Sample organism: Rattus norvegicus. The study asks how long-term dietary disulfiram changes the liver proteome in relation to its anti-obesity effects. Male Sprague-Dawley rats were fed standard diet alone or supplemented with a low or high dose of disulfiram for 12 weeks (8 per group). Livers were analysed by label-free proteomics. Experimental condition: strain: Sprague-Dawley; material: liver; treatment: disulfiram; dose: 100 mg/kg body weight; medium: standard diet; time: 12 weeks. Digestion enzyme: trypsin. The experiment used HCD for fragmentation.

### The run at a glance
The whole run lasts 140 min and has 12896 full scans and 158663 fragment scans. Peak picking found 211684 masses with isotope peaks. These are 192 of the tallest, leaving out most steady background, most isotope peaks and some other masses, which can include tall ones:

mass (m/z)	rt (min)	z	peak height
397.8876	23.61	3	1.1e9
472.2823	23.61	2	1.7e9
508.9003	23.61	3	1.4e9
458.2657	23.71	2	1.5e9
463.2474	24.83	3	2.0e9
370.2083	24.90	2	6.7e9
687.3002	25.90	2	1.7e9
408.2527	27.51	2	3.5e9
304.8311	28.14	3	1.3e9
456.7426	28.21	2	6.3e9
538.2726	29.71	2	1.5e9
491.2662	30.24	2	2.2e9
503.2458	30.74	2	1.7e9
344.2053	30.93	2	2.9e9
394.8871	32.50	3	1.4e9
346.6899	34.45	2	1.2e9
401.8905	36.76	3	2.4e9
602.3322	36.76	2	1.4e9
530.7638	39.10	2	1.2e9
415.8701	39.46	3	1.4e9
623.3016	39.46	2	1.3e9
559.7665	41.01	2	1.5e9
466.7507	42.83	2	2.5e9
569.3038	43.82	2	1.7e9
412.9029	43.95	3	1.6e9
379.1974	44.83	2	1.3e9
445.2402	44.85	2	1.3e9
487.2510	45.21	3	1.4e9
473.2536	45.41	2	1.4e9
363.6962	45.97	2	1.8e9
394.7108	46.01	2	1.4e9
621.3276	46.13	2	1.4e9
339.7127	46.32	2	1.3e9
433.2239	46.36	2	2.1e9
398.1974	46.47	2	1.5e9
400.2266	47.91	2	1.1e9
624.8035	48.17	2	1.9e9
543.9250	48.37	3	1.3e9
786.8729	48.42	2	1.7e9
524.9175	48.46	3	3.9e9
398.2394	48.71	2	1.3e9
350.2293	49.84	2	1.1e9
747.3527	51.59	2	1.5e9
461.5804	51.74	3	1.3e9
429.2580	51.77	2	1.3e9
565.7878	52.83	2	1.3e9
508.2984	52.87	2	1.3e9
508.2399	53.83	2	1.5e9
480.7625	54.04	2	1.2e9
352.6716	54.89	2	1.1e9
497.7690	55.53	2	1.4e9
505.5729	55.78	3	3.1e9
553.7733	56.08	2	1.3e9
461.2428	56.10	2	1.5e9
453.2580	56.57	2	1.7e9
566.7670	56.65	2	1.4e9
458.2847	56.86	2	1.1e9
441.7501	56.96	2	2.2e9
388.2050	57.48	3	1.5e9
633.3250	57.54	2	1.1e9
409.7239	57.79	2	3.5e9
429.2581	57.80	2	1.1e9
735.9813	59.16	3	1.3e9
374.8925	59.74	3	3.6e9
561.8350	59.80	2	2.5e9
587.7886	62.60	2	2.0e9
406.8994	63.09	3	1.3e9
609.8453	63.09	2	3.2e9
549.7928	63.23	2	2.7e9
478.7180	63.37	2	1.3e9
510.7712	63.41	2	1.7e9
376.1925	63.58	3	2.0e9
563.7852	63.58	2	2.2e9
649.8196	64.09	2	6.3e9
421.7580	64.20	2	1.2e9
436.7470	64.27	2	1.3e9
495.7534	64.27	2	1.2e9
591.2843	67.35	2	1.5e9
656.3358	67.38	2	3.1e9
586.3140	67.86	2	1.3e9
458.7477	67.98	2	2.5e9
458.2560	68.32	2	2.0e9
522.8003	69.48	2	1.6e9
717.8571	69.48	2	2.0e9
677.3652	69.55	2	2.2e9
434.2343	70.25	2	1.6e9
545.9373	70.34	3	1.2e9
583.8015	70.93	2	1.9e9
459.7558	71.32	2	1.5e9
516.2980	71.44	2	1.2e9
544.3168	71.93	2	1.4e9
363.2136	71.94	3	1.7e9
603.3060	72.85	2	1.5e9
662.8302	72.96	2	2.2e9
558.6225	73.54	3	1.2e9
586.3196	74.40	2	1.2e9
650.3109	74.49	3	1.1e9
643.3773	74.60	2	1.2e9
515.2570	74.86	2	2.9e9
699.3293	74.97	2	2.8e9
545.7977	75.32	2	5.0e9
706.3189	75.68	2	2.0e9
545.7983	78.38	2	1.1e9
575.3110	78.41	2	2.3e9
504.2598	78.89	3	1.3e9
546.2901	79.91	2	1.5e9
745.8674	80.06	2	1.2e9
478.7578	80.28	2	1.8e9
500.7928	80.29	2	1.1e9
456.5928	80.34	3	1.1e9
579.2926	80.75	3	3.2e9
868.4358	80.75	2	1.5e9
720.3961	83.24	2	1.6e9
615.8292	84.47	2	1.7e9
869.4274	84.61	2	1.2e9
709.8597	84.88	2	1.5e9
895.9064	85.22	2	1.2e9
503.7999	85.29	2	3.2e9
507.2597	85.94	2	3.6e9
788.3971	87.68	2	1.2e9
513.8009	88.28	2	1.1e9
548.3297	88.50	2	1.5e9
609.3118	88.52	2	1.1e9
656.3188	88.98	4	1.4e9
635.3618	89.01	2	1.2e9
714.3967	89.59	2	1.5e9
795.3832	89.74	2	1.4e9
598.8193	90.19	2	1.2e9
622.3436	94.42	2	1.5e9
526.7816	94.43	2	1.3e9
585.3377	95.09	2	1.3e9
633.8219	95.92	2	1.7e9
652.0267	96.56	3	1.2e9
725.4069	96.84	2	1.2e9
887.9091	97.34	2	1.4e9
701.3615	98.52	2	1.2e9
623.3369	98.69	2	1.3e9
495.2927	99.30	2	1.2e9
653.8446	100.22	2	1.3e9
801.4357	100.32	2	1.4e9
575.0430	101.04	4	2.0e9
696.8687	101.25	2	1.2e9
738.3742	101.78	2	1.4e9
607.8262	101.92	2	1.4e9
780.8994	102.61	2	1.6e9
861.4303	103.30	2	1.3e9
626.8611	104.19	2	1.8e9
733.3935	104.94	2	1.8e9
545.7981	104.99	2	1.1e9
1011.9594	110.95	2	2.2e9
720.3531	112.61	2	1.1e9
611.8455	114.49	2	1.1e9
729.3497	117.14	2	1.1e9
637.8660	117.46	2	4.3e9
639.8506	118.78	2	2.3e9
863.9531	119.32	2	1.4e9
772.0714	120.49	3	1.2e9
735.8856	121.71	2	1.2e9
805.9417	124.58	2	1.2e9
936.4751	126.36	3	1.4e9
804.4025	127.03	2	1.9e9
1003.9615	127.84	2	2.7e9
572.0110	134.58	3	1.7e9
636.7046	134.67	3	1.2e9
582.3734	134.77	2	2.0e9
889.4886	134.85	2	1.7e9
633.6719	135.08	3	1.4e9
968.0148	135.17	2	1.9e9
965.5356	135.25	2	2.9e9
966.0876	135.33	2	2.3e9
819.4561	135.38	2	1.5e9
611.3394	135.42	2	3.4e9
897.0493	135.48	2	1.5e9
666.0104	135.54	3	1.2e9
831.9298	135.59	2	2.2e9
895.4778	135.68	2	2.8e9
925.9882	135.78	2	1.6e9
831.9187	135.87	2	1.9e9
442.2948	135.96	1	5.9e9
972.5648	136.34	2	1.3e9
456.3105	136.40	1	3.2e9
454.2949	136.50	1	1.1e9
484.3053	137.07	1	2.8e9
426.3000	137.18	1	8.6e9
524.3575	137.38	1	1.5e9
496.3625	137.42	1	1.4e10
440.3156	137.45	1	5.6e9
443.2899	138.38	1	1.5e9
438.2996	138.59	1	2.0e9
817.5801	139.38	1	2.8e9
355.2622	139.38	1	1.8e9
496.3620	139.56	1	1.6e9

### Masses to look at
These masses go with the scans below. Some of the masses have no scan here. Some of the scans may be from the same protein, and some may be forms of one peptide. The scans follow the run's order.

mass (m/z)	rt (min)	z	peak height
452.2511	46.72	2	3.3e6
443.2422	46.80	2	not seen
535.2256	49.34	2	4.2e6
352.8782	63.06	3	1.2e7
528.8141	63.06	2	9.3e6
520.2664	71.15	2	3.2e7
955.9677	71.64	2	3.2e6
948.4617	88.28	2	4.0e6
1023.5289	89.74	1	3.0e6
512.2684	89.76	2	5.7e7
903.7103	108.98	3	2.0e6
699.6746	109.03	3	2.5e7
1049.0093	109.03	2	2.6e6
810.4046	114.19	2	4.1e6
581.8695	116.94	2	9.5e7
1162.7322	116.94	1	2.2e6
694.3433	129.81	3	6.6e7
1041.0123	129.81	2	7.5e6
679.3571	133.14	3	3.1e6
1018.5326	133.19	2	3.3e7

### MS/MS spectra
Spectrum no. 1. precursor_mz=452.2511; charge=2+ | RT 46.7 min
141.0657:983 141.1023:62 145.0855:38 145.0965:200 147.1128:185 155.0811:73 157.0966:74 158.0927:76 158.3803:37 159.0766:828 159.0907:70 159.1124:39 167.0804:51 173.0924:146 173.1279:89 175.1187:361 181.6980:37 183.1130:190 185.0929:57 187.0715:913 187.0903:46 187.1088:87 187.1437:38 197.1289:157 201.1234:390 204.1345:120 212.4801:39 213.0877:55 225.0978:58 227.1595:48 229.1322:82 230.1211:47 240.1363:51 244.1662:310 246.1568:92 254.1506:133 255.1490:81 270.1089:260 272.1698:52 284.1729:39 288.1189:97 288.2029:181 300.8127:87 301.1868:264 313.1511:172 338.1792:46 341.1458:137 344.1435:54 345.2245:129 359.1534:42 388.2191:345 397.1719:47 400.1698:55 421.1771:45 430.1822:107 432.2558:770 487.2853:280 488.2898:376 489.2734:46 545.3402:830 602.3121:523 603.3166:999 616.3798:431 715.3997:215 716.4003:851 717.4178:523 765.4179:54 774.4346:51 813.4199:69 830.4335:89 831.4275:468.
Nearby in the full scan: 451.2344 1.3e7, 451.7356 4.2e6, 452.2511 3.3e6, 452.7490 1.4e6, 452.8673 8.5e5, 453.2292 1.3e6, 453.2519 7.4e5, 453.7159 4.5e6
Peak identities: 158.0927 = y1-NH3, 159.0766 = a2, 175.1187 = y1, 187.0715 = b2, 229.1322 = y2-NH3, 246.1568 = y2, 270.1089 = b3-H2O, 288.1189 = b3, 341.1458 = b4-H2O, 345.2245 = y3, 359.1534 = b4, 432.2558 = y4, 545.3402 = y5, 616.3798 = y6, 717.4178 = y7
Top hit: GETALSVAR
Confidence: fairly confident, 90%

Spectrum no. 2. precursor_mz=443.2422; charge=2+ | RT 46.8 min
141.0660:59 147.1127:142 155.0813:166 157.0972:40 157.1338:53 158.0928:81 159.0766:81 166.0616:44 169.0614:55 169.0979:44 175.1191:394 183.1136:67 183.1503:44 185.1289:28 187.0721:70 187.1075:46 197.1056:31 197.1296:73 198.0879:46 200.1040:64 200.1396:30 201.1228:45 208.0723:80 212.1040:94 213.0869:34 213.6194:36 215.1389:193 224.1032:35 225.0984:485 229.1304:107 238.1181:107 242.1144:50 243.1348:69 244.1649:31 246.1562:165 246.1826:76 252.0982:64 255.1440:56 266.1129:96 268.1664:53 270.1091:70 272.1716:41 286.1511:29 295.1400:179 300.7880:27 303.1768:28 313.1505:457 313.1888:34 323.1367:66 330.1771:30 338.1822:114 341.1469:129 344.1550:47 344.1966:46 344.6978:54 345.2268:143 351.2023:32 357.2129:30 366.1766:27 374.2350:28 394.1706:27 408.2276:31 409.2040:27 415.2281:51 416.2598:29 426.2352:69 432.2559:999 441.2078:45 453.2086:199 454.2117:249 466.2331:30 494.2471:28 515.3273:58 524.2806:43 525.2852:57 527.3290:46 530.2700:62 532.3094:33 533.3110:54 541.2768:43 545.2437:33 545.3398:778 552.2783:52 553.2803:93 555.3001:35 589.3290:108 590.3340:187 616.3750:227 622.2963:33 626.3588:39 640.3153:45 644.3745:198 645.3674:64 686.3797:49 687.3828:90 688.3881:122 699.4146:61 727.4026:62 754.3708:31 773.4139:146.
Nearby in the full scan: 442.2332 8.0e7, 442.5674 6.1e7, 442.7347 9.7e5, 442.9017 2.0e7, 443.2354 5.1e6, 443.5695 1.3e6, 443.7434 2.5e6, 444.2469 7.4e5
Compared with scan 1, this peptide measures about 18.02 Da lighter. Shared peaks include that scan's b2, y1, y2, y3, y4, y5 and y6. Moved by the same mass: scan 1's b3 to 270.1091, y7 to 699.4146.
Peak identities: 158.0928 = y1-NH3, 159.0766 = a2, 169.0614 = b2-H2O, 175.1191 = y1, 187.0721 = b2, 229.1304 = y2-NH3, 242.1144 = a3, 246.1562 = y2, 252.0982 = b3-H2O, 268.1664 = int T(-18.01)AL, 270.1091 = b3, 313.1505 = a4, 323.1367 = b4-H2O, 341.1469 = b4, 345.2268 = y3, 415.2281 = y4-NH3, 432.2559 = y4, 527.3290 = y5-H2O, 545.3398 = y5, 616.3750 = y6, 699.4146 = y7
Top hit: GET(-18.01)ALSVAR
Confidence: leaning, 80%
Runners-up: GE(-18.01)TALSVAR [doubtful, 10%]
The site of the modification is ambiguous.

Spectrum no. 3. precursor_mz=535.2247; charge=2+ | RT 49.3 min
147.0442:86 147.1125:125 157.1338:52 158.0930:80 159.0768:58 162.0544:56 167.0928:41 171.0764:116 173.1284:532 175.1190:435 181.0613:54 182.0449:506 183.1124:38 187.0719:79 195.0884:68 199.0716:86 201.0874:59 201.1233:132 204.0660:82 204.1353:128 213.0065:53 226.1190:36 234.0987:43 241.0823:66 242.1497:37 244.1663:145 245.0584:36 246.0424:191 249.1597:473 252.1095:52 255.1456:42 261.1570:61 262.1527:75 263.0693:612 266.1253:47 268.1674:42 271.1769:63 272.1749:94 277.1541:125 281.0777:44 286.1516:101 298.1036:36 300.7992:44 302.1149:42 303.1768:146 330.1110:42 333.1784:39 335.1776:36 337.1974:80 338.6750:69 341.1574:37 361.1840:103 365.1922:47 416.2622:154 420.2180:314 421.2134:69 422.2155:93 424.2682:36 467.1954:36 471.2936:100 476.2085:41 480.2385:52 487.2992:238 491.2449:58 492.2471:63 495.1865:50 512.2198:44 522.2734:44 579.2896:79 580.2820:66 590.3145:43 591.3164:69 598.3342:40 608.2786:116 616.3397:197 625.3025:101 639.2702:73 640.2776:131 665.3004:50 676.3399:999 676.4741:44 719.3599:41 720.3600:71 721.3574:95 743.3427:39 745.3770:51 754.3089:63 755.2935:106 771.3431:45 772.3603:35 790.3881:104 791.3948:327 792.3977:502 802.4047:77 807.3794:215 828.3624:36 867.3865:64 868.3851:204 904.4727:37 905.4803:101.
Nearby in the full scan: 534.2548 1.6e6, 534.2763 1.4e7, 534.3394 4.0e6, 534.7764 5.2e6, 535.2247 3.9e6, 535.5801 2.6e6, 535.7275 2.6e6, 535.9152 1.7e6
Peak identities: 158.0930 = y1-NH3, 175.1190 = y1, 199.0716 = b2-CH4SO, 245.0584 = b2-H2O, 255.1456 = y2-NH3, 263.0693 = b2, 272.1749 = y2, 330.1110 = b3-CH4SO, 338.6750 = y6 2+, 522.2734 = y4, 579.2896 = y5, 676.3399 = y6, 807.3794 = y7
Top hit: DM(+15.99)MPGSYPR
Confidence: confident, 99%
Another precursor seems to contribute: YLAEVASGEK, charge 2, m/z 533.77; its peaks: 147.1125 = y1, 277.1541 = b2, 333.1784 = y3, 491.2449 = y5, 590.3145 = y6, 719.3599 = y7, 791.3948 = b8

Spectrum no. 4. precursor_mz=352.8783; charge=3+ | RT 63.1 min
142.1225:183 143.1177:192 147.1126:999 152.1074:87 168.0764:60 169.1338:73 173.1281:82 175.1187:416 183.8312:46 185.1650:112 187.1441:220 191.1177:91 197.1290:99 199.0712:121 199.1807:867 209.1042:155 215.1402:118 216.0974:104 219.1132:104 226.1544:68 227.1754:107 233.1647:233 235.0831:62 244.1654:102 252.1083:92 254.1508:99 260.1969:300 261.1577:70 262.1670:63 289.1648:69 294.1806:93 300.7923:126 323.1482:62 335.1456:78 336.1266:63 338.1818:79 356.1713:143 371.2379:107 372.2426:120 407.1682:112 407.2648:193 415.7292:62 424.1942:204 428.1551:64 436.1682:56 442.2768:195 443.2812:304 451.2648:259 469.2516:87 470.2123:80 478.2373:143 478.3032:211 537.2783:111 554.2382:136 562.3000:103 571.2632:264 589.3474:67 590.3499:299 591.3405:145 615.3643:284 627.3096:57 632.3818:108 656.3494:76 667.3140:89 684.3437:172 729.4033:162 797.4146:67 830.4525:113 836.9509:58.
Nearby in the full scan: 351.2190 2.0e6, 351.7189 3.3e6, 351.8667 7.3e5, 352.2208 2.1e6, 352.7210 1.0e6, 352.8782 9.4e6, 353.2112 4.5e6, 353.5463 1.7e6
Peak identities: 147.1126 = y1, 199.1807 = a2, 227.1754 = b2, 260.1969 = y2, 323.1482 = int NHA, 356.1713 = int HAF, 407.2648 = y3, 415.7292 = y7 2+, 424.1942 = int TNHA, 470.2123 = int NHAF, 478.3032 = y4, 562.3000 = b5-NH3, 615.3643 = y5, 729.4033 = y6, 830.4525 = y7
Top hit: LLTNHAFIK
Confidence: confident, 99%

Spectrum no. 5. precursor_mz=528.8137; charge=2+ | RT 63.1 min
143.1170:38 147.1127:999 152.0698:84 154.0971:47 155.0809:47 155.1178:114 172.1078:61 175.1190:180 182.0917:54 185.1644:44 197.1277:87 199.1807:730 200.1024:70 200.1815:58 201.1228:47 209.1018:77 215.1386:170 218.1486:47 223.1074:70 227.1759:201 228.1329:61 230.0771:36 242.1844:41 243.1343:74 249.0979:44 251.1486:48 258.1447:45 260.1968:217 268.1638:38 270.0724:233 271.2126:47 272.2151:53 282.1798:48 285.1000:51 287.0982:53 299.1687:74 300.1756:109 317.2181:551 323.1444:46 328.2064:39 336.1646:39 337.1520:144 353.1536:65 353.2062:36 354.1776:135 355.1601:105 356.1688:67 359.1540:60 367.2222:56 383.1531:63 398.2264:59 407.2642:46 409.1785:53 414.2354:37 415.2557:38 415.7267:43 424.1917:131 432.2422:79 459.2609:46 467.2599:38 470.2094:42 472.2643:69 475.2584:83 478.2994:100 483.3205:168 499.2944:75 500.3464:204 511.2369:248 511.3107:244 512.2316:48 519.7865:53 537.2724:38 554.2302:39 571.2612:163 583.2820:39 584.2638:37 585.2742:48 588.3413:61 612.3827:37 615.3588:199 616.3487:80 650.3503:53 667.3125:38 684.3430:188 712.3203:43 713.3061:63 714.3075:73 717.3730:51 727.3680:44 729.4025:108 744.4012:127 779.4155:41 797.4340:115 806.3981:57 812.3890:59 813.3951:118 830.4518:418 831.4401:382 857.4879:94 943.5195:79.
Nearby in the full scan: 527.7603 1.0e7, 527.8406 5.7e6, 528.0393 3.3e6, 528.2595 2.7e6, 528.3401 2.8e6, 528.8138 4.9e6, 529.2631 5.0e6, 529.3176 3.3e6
Same neutral mass as scan 4, at another charge and at about the same time. The peaks in common include scan 4's y1, y2, y3, y4, y5, y6, y7 and y7 2+.
Peak identities: 147.1127 = y1, 199.1807 = a2, 200.1815 = a2 M+1, 227.1759 = b2, 242.1844 = y2-H2O, 260.1968 = y2, 323.1444 = int NHA, 353.1536 = int TNH, 356.1688 = int HAF, 407.2642 = y3, 415.7267 = y7 2+, 424.1917 = int TNHA, 472.2643 = y8 2+, 478.2994 = y4, 615.3588 = y5, 650.3503 = b6, 729.4025 = y6, 779.4155 = b7-H2O, 797.4340 = b7, 830.4518 = y7, 943.5195 = y8
Top hit: LLTNHAFIK
Confidence: confident, 99%

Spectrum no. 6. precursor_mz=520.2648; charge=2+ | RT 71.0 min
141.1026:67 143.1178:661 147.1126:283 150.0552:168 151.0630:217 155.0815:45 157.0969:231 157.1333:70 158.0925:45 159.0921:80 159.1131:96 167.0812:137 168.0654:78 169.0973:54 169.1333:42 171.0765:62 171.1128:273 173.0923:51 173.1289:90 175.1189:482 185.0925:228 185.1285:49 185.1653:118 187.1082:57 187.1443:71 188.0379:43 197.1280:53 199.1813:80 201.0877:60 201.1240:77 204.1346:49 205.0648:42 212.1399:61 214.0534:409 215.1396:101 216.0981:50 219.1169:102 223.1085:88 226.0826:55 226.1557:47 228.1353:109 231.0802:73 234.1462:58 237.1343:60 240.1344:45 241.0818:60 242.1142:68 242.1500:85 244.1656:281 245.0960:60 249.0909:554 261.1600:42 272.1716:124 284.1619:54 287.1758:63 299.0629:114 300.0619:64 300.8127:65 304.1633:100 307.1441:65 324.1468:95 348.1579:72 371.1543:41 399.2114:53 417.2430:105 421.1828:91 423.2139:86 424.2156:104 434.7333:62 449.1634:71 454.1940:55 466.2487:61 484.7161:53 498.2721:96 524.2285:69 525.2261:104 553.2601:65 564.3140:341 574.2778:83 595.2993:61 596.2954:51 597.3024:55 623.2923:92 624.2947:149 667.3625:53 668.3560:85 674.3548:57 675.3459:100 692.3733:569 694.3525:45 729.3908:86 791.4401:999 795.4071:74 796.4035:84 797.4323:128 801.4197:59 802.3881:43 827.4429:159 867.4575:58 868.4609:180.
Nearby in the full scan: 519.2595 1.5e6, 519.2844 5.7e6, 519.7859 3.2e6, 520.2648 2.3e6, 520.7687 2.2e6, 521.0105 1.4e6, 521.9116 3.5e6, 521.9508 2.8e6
Peak identities: 158.0925 = y1-NH3, 175.1189 = y1, 185.0925 = b2-CH4SO, 231.0802 = b2-H2O, 249.0909 = b2, 284.1619 = b3-CH4SO, 304.1633 = y2, 348.1579 = b3, 417.2430 = y3, 564.3140 = y4, 623.2923 = b5, 674.3548 = y5-H2O, 675.3459 = y5-NH3, 692.3733 = y5, 791.4401 = y6, 801.4197 = b7-CH4SO
Top hit: TM(+15.99)VQFLER
Confidence: confident, 99%

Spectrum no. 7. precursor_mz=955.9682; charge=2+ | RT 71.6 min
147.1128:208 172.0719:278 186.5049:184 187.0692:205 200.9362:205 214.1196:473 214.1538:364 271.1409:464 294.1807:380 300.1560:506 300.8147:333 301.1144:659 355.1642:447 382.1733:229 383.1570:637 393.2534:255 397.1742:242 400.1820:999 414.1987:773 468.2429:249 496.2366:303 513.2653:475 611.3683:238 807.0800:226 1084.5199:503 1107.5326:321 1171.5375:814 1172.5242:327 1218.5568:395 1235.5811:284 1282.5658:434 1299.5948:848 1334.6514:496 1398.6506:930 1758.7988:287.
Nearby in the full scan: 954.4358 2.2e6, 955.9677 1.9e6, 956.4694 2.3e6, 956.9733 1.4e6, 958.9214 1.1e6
Peak identities: 147.1128 = y1, 172.0719 = int NG, 187.0692 = int GE, 214.1196 = b2, 271.1409 = b3, 294.1807 = y2, 300.1560 = int GEI, 301.1144 = int NGE, 382.1733 = b4-H2O, 383.1570 = b4-NH3, 393.2534 = y3, 400.1820 = b4, 414.1987 = int NGEI, 496.2366 = b5-NH3, 513.2653 = b5, 1084.5199 = y9, 1171.5375 = y10, 1282.5658 = y11-NH3, 1299.5948 = y11, 1398.6506 = y12
Top hit: VNGEIVQSSNTNQM(+15.99)VFK
Confidence: confident, 99%

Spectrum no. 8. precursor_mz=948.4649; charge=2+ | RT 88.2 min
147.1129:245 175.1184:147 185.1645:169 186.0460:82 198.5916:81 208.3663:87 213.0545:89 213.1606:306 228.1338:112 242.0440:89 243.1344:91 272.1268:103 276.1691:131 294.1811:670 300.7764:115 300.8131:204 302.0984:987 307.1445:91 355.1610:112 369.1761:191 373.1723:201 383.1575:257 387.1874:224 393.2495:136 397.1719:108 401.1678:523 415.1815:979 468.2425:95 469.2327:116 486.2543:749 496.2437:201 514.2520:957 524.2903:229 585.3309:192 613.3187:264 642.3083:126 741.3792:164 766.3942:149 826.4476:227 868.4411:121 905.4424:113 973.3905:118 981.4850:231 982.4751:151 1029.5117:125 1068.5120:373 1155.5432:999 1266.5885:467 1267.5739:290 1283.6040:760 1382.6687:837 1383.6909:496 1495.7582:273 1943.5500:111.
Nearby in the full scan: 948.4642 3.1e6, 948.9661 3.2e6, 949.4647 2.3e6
Compared with scan 7, this peptide measures about 15.01 Da lighter. Recurring here: scan 7's y1, y2 and y3.
Peak identities: 147.1129 = y1, 185.1645 = int IV-CO, 213.1606 = int IV, 228.1338 = int VQ, 243.1344 = int EI, 272.1268 = b3, 276.1691 = y2-H2O, 294.1811 = y2, 302.0984 = int N(+0.98)GE, 373.1723 = a4, 383.1575 = b4-H2O, 393.2495 = y3, 401.1678 = b4, 415.1815 = int N(+0.98)GEI, 486.2543 = a5, 496.2437 = b5-H2O, 514.2520 = b5, 524.2903 = y4, 613.3187 = b6, 642.3083 = y11 2+, 741.3792 = b7, 766.3942 = y6, 981.4850 = y8, 1068.5120 = y9, 1155.5432 = y10, 1266.5885 = y11-NH3, 1283.6040 = y11, 1382.6687 = y12, 1495.7582 = y13
Top hit: VN(+0.98)GEIVQSSNTNQMVFK
Confidence: confident, 98%

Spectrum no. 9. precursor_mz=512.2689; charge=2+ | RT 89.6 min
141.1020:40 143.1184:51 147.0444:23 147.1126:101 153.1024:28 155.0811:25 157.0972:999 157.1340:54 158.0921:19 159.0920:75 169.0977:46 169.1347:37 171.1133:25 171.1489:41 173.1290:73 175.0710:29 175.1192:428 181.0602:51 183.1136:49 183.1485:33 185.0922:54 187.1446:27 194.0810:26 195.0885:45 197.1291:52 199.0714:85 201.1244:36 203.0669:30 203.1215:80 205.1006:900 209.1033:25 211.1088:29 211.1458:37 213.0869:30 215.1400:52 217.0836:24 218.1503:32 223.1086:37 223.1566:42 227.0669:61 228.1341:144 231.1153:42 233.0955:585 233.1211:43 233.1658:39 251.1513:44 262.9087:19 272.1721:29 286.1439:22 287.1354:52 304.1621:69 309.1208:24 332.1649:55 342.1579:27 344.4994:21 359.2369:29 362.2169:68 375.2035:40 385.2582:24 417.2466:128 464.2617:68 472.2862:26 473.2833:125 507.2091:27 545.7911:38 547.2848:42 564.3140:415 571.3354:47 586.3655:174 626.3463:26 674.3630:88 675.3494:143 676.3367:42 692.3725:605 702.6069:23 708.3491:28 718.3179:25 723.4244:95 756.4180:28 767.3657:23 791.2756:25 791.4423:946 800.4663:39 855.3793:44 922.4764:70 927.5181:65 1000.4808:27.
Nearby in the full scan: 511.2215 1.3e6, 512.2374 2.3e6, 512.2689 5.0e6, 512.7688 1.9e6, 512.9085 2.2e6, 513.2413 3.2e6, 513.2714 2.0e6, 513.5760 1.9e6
Against scan 6, the neutral mass is about 15.99 Da lighter. The peaks in common include that scan's y1, y2, y3, y4, y5 and y6. Shifted by that mass: scan 6's b2 to 233.0955, b3 to 332.1649.
Peak identities: 158.0921 = y1-NH3, 175.1192 = y1, 203.1215 = int MV-CO, 205.1006 = a2, 228.1341 = int VQ, 231.1153 = int MV, 233.0955 = b2, 287.1354 = y2-NH3, 304.1621 = y2, 332.1649 = b3, 375.2035 = int VQF, 417.2466 = y3, 547.2848 = y4-NH3, 564.3140 = y4, 674.3630 = y5-H2O, 675.3494 = y5-NH3, 692.3725 = y5, 791.4423 = y6, 922.4764 = y7
Top hit: TMVQFLER
Confidence: confident, 99%

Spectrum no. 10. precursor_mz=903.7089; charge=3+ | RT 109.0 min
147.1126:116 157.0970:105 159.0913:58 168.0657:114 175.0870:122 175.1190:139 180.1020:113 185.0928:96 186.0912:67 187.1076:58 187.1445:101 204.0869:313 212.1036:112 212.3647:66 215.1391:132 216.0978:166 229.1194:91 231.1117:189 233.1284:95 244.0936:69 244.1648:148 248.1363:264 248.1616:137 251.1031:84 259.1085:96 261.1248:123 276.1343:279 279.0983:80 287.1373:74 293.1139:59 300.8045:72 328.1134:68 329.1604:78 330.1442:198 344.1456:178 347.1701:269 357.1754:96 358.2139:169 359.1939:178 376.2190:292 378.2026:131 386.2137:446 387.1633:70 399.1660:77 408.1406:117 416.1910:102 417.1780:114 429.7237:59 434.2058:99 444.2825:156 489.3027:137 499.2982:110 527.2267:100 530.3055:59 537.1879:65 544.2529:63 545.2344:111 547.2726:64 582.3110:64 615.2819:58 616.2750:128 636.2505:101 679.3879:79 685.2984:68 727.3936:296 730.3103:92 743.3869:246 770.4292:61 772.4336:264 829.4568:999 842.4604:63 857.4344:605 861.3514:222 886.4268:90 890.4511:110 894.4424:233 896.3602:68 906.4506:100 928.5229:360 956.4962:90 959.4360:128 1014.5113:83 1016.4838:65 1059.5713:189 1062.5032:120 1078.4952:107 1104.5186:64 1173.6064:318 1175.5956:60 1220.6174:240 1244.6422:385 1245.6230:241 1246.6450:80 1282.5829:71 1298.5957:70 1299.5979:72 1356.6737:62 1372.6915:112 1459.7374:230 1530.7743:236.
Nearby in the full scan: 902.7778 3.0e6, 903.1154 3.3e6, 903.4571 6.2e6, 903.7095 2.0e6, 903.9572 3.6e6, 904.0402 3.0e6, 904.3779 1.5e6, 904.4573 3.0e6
Peak identities: 175.1190 = y1, 229.1194 = b2, 344.1456 = b3, 386.2137 = y3, 499.2982 = y4, 636.2505 = b5, 727.3936 = y6, 890.4511 = y7, 896.3602 = b7, 1062.5032 = y9, 1282.5829 = y11
Top hit: VEDYEPYPDDGM(+15.99)GYGDYPMLPNR
Confidence: tentative, 45%
Runners-up: VEDYEPYPDDGMGYGDYPM(+15.99)LPNR [tentative, 45%]
The site of the modification is ambiguous.

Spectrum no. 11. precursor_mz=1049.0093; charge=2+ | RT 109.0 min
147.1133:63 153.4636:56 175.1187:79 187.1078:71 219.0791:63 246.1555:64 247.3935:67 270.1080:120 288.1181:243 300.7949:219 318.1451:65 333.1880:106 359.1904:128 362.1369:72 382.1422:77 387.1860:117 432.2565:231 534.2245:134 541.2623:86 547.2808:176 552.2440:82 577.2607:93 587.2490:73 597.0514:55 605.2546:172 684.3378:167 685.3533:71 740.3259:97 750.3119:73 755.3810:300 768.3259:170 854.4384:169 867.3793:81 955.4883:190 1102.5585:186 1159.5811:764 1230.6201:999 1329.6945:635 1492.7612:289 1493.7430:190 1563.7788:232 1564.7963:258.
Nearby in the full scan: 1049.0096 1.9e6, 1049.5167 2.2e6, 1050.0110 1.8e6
Peak identities: 175.1187 = y1, 187.1078 = int VS, 219.0791 = int M(+15.99)A, 246.1555 = y2, 270.1080 = b3-H2O, 288.1181 = b3, 318.1451 = int VM(+15.99)A, 333.1880 = y3, 359.1904 = a4, 362.1369 = int DVM(+15.99), 382.1422 = int M(+15.99)AY, 387.1860 = b4, 432.2565 = y4, 534.2245 = b5, 541.2623 = b6-CH4SO, 547.2808 = y5, 577.2607 = a6, 587.2490 = b6-H2O, 605.2546 = b6, 684.3378 = y6, 740.3259 = a7, 750.3119 = b7-H2O, 755.3810 = y7, 768.3259 = b7, 854.4384 = y8, 867.3793 = b8, 955.4883 = y9, 1102.5585 = y10, 1159.5811 = y11, 1230.6201 = y12, 1329.6945 = y13, 1492.7612 = y14, 1563.7788 = y15
Top hit: ATDVM(+15.99)AYVAGFTVAHDVSAR
Confidence: confident, 99%

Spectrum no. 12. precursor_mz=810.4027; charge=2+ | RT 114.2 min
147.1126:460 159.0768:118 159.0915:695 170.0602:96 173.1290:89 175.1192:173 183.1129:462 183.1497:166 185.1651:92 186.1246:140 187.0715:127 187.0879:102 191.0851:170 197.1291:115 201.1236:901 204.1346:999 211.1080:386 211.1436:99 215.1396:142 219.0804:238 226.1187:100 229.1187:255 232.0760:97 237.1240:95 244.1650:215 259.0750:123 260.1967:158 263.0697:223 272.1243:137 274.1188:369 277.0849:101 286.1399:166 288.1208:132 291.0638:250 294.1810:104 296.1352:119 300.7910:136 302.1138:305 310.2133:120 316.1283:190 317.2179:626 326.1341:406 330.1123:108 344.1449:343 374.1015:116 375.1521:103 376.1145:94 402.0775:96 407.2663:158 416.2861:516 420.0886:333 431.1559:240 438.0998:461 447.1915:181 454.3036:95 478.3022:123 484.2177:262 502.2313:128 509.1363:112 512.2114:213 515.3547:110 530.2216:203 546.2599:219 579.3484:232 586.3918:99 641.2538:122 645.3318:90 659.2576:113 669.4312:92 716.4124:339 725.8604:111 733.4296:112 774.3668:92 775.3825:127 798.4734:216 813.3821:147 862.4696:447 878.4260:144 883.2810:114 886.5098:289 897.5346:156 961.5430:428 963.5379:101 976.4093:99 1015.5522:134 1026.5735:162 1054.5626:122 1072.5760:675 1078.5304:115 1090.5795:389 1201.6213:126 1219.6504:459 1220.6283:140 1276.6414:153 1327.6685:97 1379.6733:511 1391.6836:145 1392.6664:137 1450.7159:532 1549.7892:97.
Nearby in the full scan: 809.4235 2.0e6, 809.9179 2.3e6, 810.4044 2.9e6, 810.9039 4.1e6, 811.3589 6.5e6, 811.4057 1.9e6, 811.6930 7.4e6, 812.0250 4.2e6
Peak identities: 147.1126 = y1, 159.0915 = imm W, 186.1246 = y2-H2O, 191.0851 = int M(+15.99)A-CO, 201.1236 = a2, 204.1346 = y2, 211.1080 = b2-H2O, 219.0804 = int M(+15.99)A, 229.1187 = b2, 259.0750 = int EM(+15.99)-H2O, 274.1188 = int DW-CO, 277.0849 = int EM(+15.99), 302.1138 = int DW, 316.1283 = int WE, 317.2179 = y3, 326.1341 = b3-H2O, 344.1449 = b3, 416.2861 = y4, 431.1559 = int DWE, 447.1915 = int VEM(+15.99)A, 502.2313 = a4, 512.2114 = b4-H2O, 515.3547 = y5, 530.2216 = b4, 586.3918 = y6, 641.2538 = b5-H2O, 669.4312 = y7-CH4SO, 733.4296 = y7, 798.4734 = y8-CH4SO, 862.4696 = y8, 897.5346 = y9-CH4SO, 961.5430 = y9, 1072.5760 = y10-H2O, 1090.5795 = y10, 1391.6836 = y12
Top hit: EVDWEVEM(+15.99)AVVIGK
Confidence: confident, 99%

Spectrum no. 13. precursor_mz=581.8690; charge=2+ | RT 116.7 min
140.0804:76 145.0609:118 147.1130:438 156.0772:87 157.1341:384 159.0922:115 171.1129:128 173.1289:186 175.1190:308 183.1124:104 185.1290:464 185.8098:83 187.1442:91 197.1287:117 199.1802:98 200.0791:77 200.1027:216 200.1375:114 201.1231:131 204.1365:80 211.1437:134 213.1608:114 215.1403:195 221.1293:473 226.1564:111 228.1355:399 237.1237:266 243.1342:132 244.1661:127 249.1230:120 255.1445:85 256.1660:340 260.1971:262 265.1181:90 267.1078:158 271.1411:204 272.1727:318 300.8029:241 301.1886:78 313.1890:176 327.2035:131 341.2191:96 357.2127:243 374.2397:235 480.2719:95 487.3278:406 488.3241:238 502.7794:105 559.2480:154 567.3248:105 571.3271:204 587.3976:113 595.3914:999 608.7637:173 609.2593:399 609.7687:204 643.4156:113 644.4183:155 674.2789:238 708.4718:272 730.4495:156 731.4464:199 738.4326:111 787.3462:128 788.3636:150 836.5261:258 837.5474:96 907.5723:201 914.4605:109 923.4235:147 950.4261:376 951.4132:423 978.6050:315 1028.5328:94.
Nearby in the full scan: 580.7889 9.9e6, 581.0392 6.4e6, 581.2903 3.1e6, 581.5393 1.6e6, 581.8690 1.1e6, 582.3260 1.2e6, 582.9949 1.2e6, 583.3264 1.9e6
Peak identities: 157.1341 = a2, 175.1190 = y1, 185.1290 = b2, 255.1445 = y2-NH3, 256.1660 = b3, 271.1411 = int AAQ, 272.1727 = y2, 313.1890 = int AQL, 327.2035 = b4, 595.3914 = y5, 708.4718 = y6, 836.5261 = y7, 907.5723 = y8, 978.6050 = y9
Top hit: ALAAQLPLIPR
Confidence: confident, 99%

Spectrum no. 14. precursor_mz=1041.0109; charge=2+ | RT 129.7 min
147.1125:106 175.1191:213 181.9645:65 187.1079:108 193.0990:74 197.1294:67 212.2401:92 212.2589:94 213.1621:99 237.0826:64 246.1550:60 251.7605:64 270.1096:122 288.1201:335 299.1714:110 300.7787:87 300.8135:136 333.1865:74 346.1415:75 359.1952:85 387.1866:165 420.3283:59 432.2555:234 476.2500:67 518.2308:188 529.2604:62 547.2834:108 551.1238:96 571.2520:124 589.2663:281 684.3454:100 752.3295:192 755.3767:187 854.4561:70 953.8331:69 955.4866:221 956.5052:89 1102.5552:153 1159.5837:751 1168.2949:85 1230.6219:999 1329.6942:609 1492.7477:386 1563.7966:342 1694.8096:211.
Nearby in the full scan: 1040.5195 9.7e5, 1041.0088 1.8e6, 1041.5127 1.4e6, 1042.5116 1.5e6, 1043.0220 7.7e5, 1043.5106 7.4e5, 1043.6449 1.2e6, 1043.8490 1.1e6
Relative to scan 11, this peptide measures about 16.00 Da lighter. Recurring here: that scan's y8, y9, y10, y11, y12, y13, y14 and y15. Moved by the same mass: that scan's b5 to 518.2308, b6 to 589.2663, b7 to 752.3295.
Peak identities: 175.1191 = y1, 187.1079 = int VS, 246.1550 = y2, 270.1096 = b3-H2O, 288.1201 = b3, 333.1865 = y3, 346.1415 = int DVM, 359.1952 = a4, 387.1866 = b4, 432.2555 = y4, 518.2308 = b5, 547.2834 = y5, 571.2520 = b6-H2O, 589.2663 = b6, 684.3454 = y6, 752.3295 = b7, 755.3767 = y7, 854.4561 = y8, 955.4866 = y9, 1102.5552 = y10, 1159.5837 = y11, 1230.6219 = y12, 1329.6942 = y13, 1492.7477 = y14, 1563.7966 = y15, 1694.8096 = y16
Top hit: ATDVMAYVAGFTVAHDVSAR
Confidence: confident, 99%

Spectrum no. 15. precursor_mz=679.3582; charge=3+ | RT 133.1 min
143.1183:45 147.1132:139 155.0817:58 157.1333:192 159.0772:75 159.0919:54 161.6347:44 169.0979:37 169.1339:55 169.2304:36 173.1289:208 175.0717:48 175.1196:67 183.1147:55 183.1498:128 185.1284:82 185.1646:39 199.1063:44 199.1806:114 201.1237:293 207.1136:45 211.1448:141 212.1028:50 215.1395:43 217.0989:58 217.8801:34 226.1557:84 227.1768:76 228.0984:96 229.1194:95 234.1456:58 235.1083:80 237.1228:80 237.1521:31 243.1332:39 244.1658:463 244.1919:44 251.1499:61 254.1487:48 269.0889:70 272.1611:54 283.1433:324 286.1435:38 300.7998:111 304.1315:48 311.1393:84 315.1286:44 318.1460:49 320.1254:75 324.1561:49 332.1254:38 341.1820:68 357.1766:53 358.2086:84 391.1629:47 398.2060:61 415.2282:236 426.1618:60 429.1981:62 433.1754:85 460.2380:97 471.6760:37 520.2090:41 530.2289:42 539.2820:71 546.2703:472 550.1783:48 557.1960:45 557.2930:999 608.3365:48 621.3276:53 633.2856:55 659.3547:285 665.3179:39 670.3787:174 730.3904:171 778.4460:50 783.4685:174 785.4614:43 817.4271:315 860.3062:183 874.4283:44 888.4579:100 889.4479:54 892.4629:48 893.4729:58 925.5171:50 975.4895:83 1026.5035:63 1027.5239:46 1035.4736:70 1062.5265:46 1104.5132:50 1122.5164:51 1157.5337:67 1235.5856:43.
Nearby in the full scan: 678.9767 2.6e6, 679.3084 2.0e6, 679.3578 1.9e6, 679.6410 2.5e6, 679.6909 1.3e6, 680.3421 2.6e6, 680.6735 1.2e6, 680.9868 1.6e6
Peak identities: 147.1132 = y1, 207.1136 = a2, 217.0989 = b2-H2O, 234.1456 = y2, 235.1083 = b2, 254.1487 = int VGP, 304.1315 = b3-H2O, 318.1460 = int GPY, 324.1561 = int PPE, 391.1629 = b4-H2O, 433.1754 = int GPYD, 460.2380 = y4, 539.2820 = y5-H2O, 557.2930 = y5, 621.3276 = b6, 670.3787 = y6, 783.4685 = y7, 1035.4736 = b10-H2O, 1122.5164 = b11-H2O, 1235.5856 = b12-H2O
Top hit: FSSSIVGPYDSIILPPESK
Confidence: fairly confident, 90%

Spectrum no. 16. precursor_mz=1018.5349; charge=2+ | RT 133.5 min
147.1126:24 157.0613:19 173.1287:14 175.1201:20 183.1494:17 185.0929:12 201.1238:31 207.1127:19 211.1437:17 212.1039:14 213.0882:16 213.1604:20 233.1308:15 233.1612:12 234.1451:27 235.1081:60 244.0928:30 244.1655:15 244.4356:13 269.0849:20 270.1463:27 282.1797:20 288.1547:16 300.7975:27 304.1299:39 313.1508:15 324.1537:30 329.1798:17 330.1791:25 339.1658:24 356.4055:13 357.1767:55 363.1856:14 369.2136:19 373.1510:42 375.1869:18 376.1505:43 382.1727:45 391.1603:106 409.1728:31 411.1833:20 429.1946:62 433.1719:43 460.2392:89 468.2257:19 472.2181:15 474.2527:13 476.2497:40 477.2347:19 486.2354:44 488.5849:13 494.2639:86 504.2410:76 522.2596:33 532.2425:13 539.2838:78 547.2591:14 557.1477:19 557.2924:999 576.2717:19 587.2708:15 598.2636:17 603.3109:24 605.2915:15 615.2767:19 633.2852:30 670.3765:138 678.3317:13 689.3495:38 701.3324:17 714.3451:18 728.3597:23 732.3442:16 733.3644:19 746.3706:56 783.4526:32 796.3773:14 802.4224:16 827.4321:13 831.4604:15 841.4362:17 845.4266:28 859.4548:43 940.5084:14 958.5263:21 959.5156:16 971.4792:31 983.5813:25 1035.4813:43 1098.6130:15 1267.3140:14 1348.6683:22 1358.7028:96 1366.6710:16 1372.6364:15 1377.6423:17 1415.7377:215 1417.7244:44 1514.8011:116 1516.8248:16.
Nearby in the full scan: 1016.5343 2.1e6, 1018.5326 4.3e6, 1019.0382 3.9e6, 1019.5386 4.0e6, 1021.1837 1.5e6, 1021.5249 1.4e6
Same neutral mass as scan 15, in a different charge state and at about the same time. Shared peaks include scan 15's b2, y1, y2, y4, y5, y6 and y7.
Peak identities: 147.1126 = y1, 173.1287 = int SI-CO, 183.1494 = int LP-CO, 201.1238 = int SI, 207.1127 = a2, 211.1437 = int LP, 213.1604 = int IV, 234.1451 = y2, 235.1081 = b2, 270.1463 = int SSI-H2O, 288.1547 = int SSI, 304.1299 = b3-H2O, 324.1537 = int PPE, 363.1856 = y3, 375.1869 = int SSSI, 376.1505 = int PYD, 391.1603 = b4-H2O, 409.1728 = b4, 433.1719 = int GPYD, 460.2392 = y4, 494.2639 = a5, 504.2410 = b5-H2O, 522.2596 = b5, 539.2838 = y5-H2O, 557.2924 = y5, 603.3109 = b6-H2O, 670.3765 = y6, 689.3495 = int PYDSII, 783.4526 = y7, 983.5813 = y9, 1035.4813 = b10-H2O, 1098.6130 = y10, 1348.6683 = b13-H2O, 1358.7028 = y12, 1366.6710 = b13, 1415.7377 = y13, 1514.8011 = y14
Top hit: FSSSIVGPYDSIILPPESK
Confidence: confident, 99%

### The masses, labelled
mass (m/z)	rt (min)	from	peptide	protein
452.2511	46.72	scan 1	GETALSVAR	Fahd2a
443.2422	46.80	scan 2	GET(-18.01)ALSVAR (site uncertain)	Fahd2a
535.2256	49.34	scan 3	DM(+15.99)MPGSYPR	Ndufb8
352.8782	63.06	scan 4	LLTNHAFIK	Map2k2
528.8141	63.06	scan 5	LLTNHAFIK	Map2k2
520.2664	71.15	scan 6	TM(+15.99)VQFLER	Fahd2a
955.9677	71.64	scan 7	VNGEIVQSSNTNQM(+15.99)VFK	Fahd2a
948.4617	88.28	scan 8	VN(+0.98)GEIVQSSNTNQMVFK	Fahd2a
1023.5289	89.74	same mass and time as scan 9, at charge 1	TMVQFLER	Fahd2a
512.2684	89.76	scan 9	TMVQFLER	Fahd2a
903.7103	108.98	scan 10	VEDYEPYPDDGM(+15.99)GYGDYPMLPNR (site uncertain)	Ndufb8
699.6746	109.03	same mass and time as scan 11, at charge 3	ATDVM(+15.99)AYVAGFTVAHDVSAR	Fahd2a
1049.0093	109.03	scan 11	ATDVM(+15.99)AYVAGFTVAHDVSAR	Fahd2a
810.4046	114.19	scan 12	EVDWEVEM(+15.99)AVVIGK	Fahd2a
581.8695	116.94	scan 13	ALAAQLPLIPR	Fahd2a
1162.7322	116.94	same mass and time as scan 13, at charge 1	ALAAQLPLIPR	Fahd2a
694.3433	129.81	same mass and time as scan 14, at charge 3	ATDVMAYVAGFTVAHDVSAR	Fahd2a
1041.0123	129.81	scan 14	ATDVMAYVAGFTVAHDVSAR	Fahd2a
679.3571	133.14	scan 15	FSSSIVGPYDSIILPPESK	Fahd2a
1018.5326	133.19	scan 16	FSSSIVGPYDSIILPPESK	Fahd2a

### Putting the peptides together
- Scans 1, 2, 6, 7, 8, 9, 11, 12, 13, 14, 15 and 16: 7 peptides of Oxaloacetate tautomerase Fahd2a, mitochondrial (Fahd2a, B2RYW9). These scans cover residues 65-81, 83-93, 136-168, 175-194 and 238-254 of its 313 residues.
- Scans 3 and 10: 2 peptides of NADH dehydrogenase [ubiquinone] 1 beta subcomplex subunit 8, mitochondrial (Ndufb8, B2RYS8). These scans cover residues 35-43 and 59-81 of its 186 residues.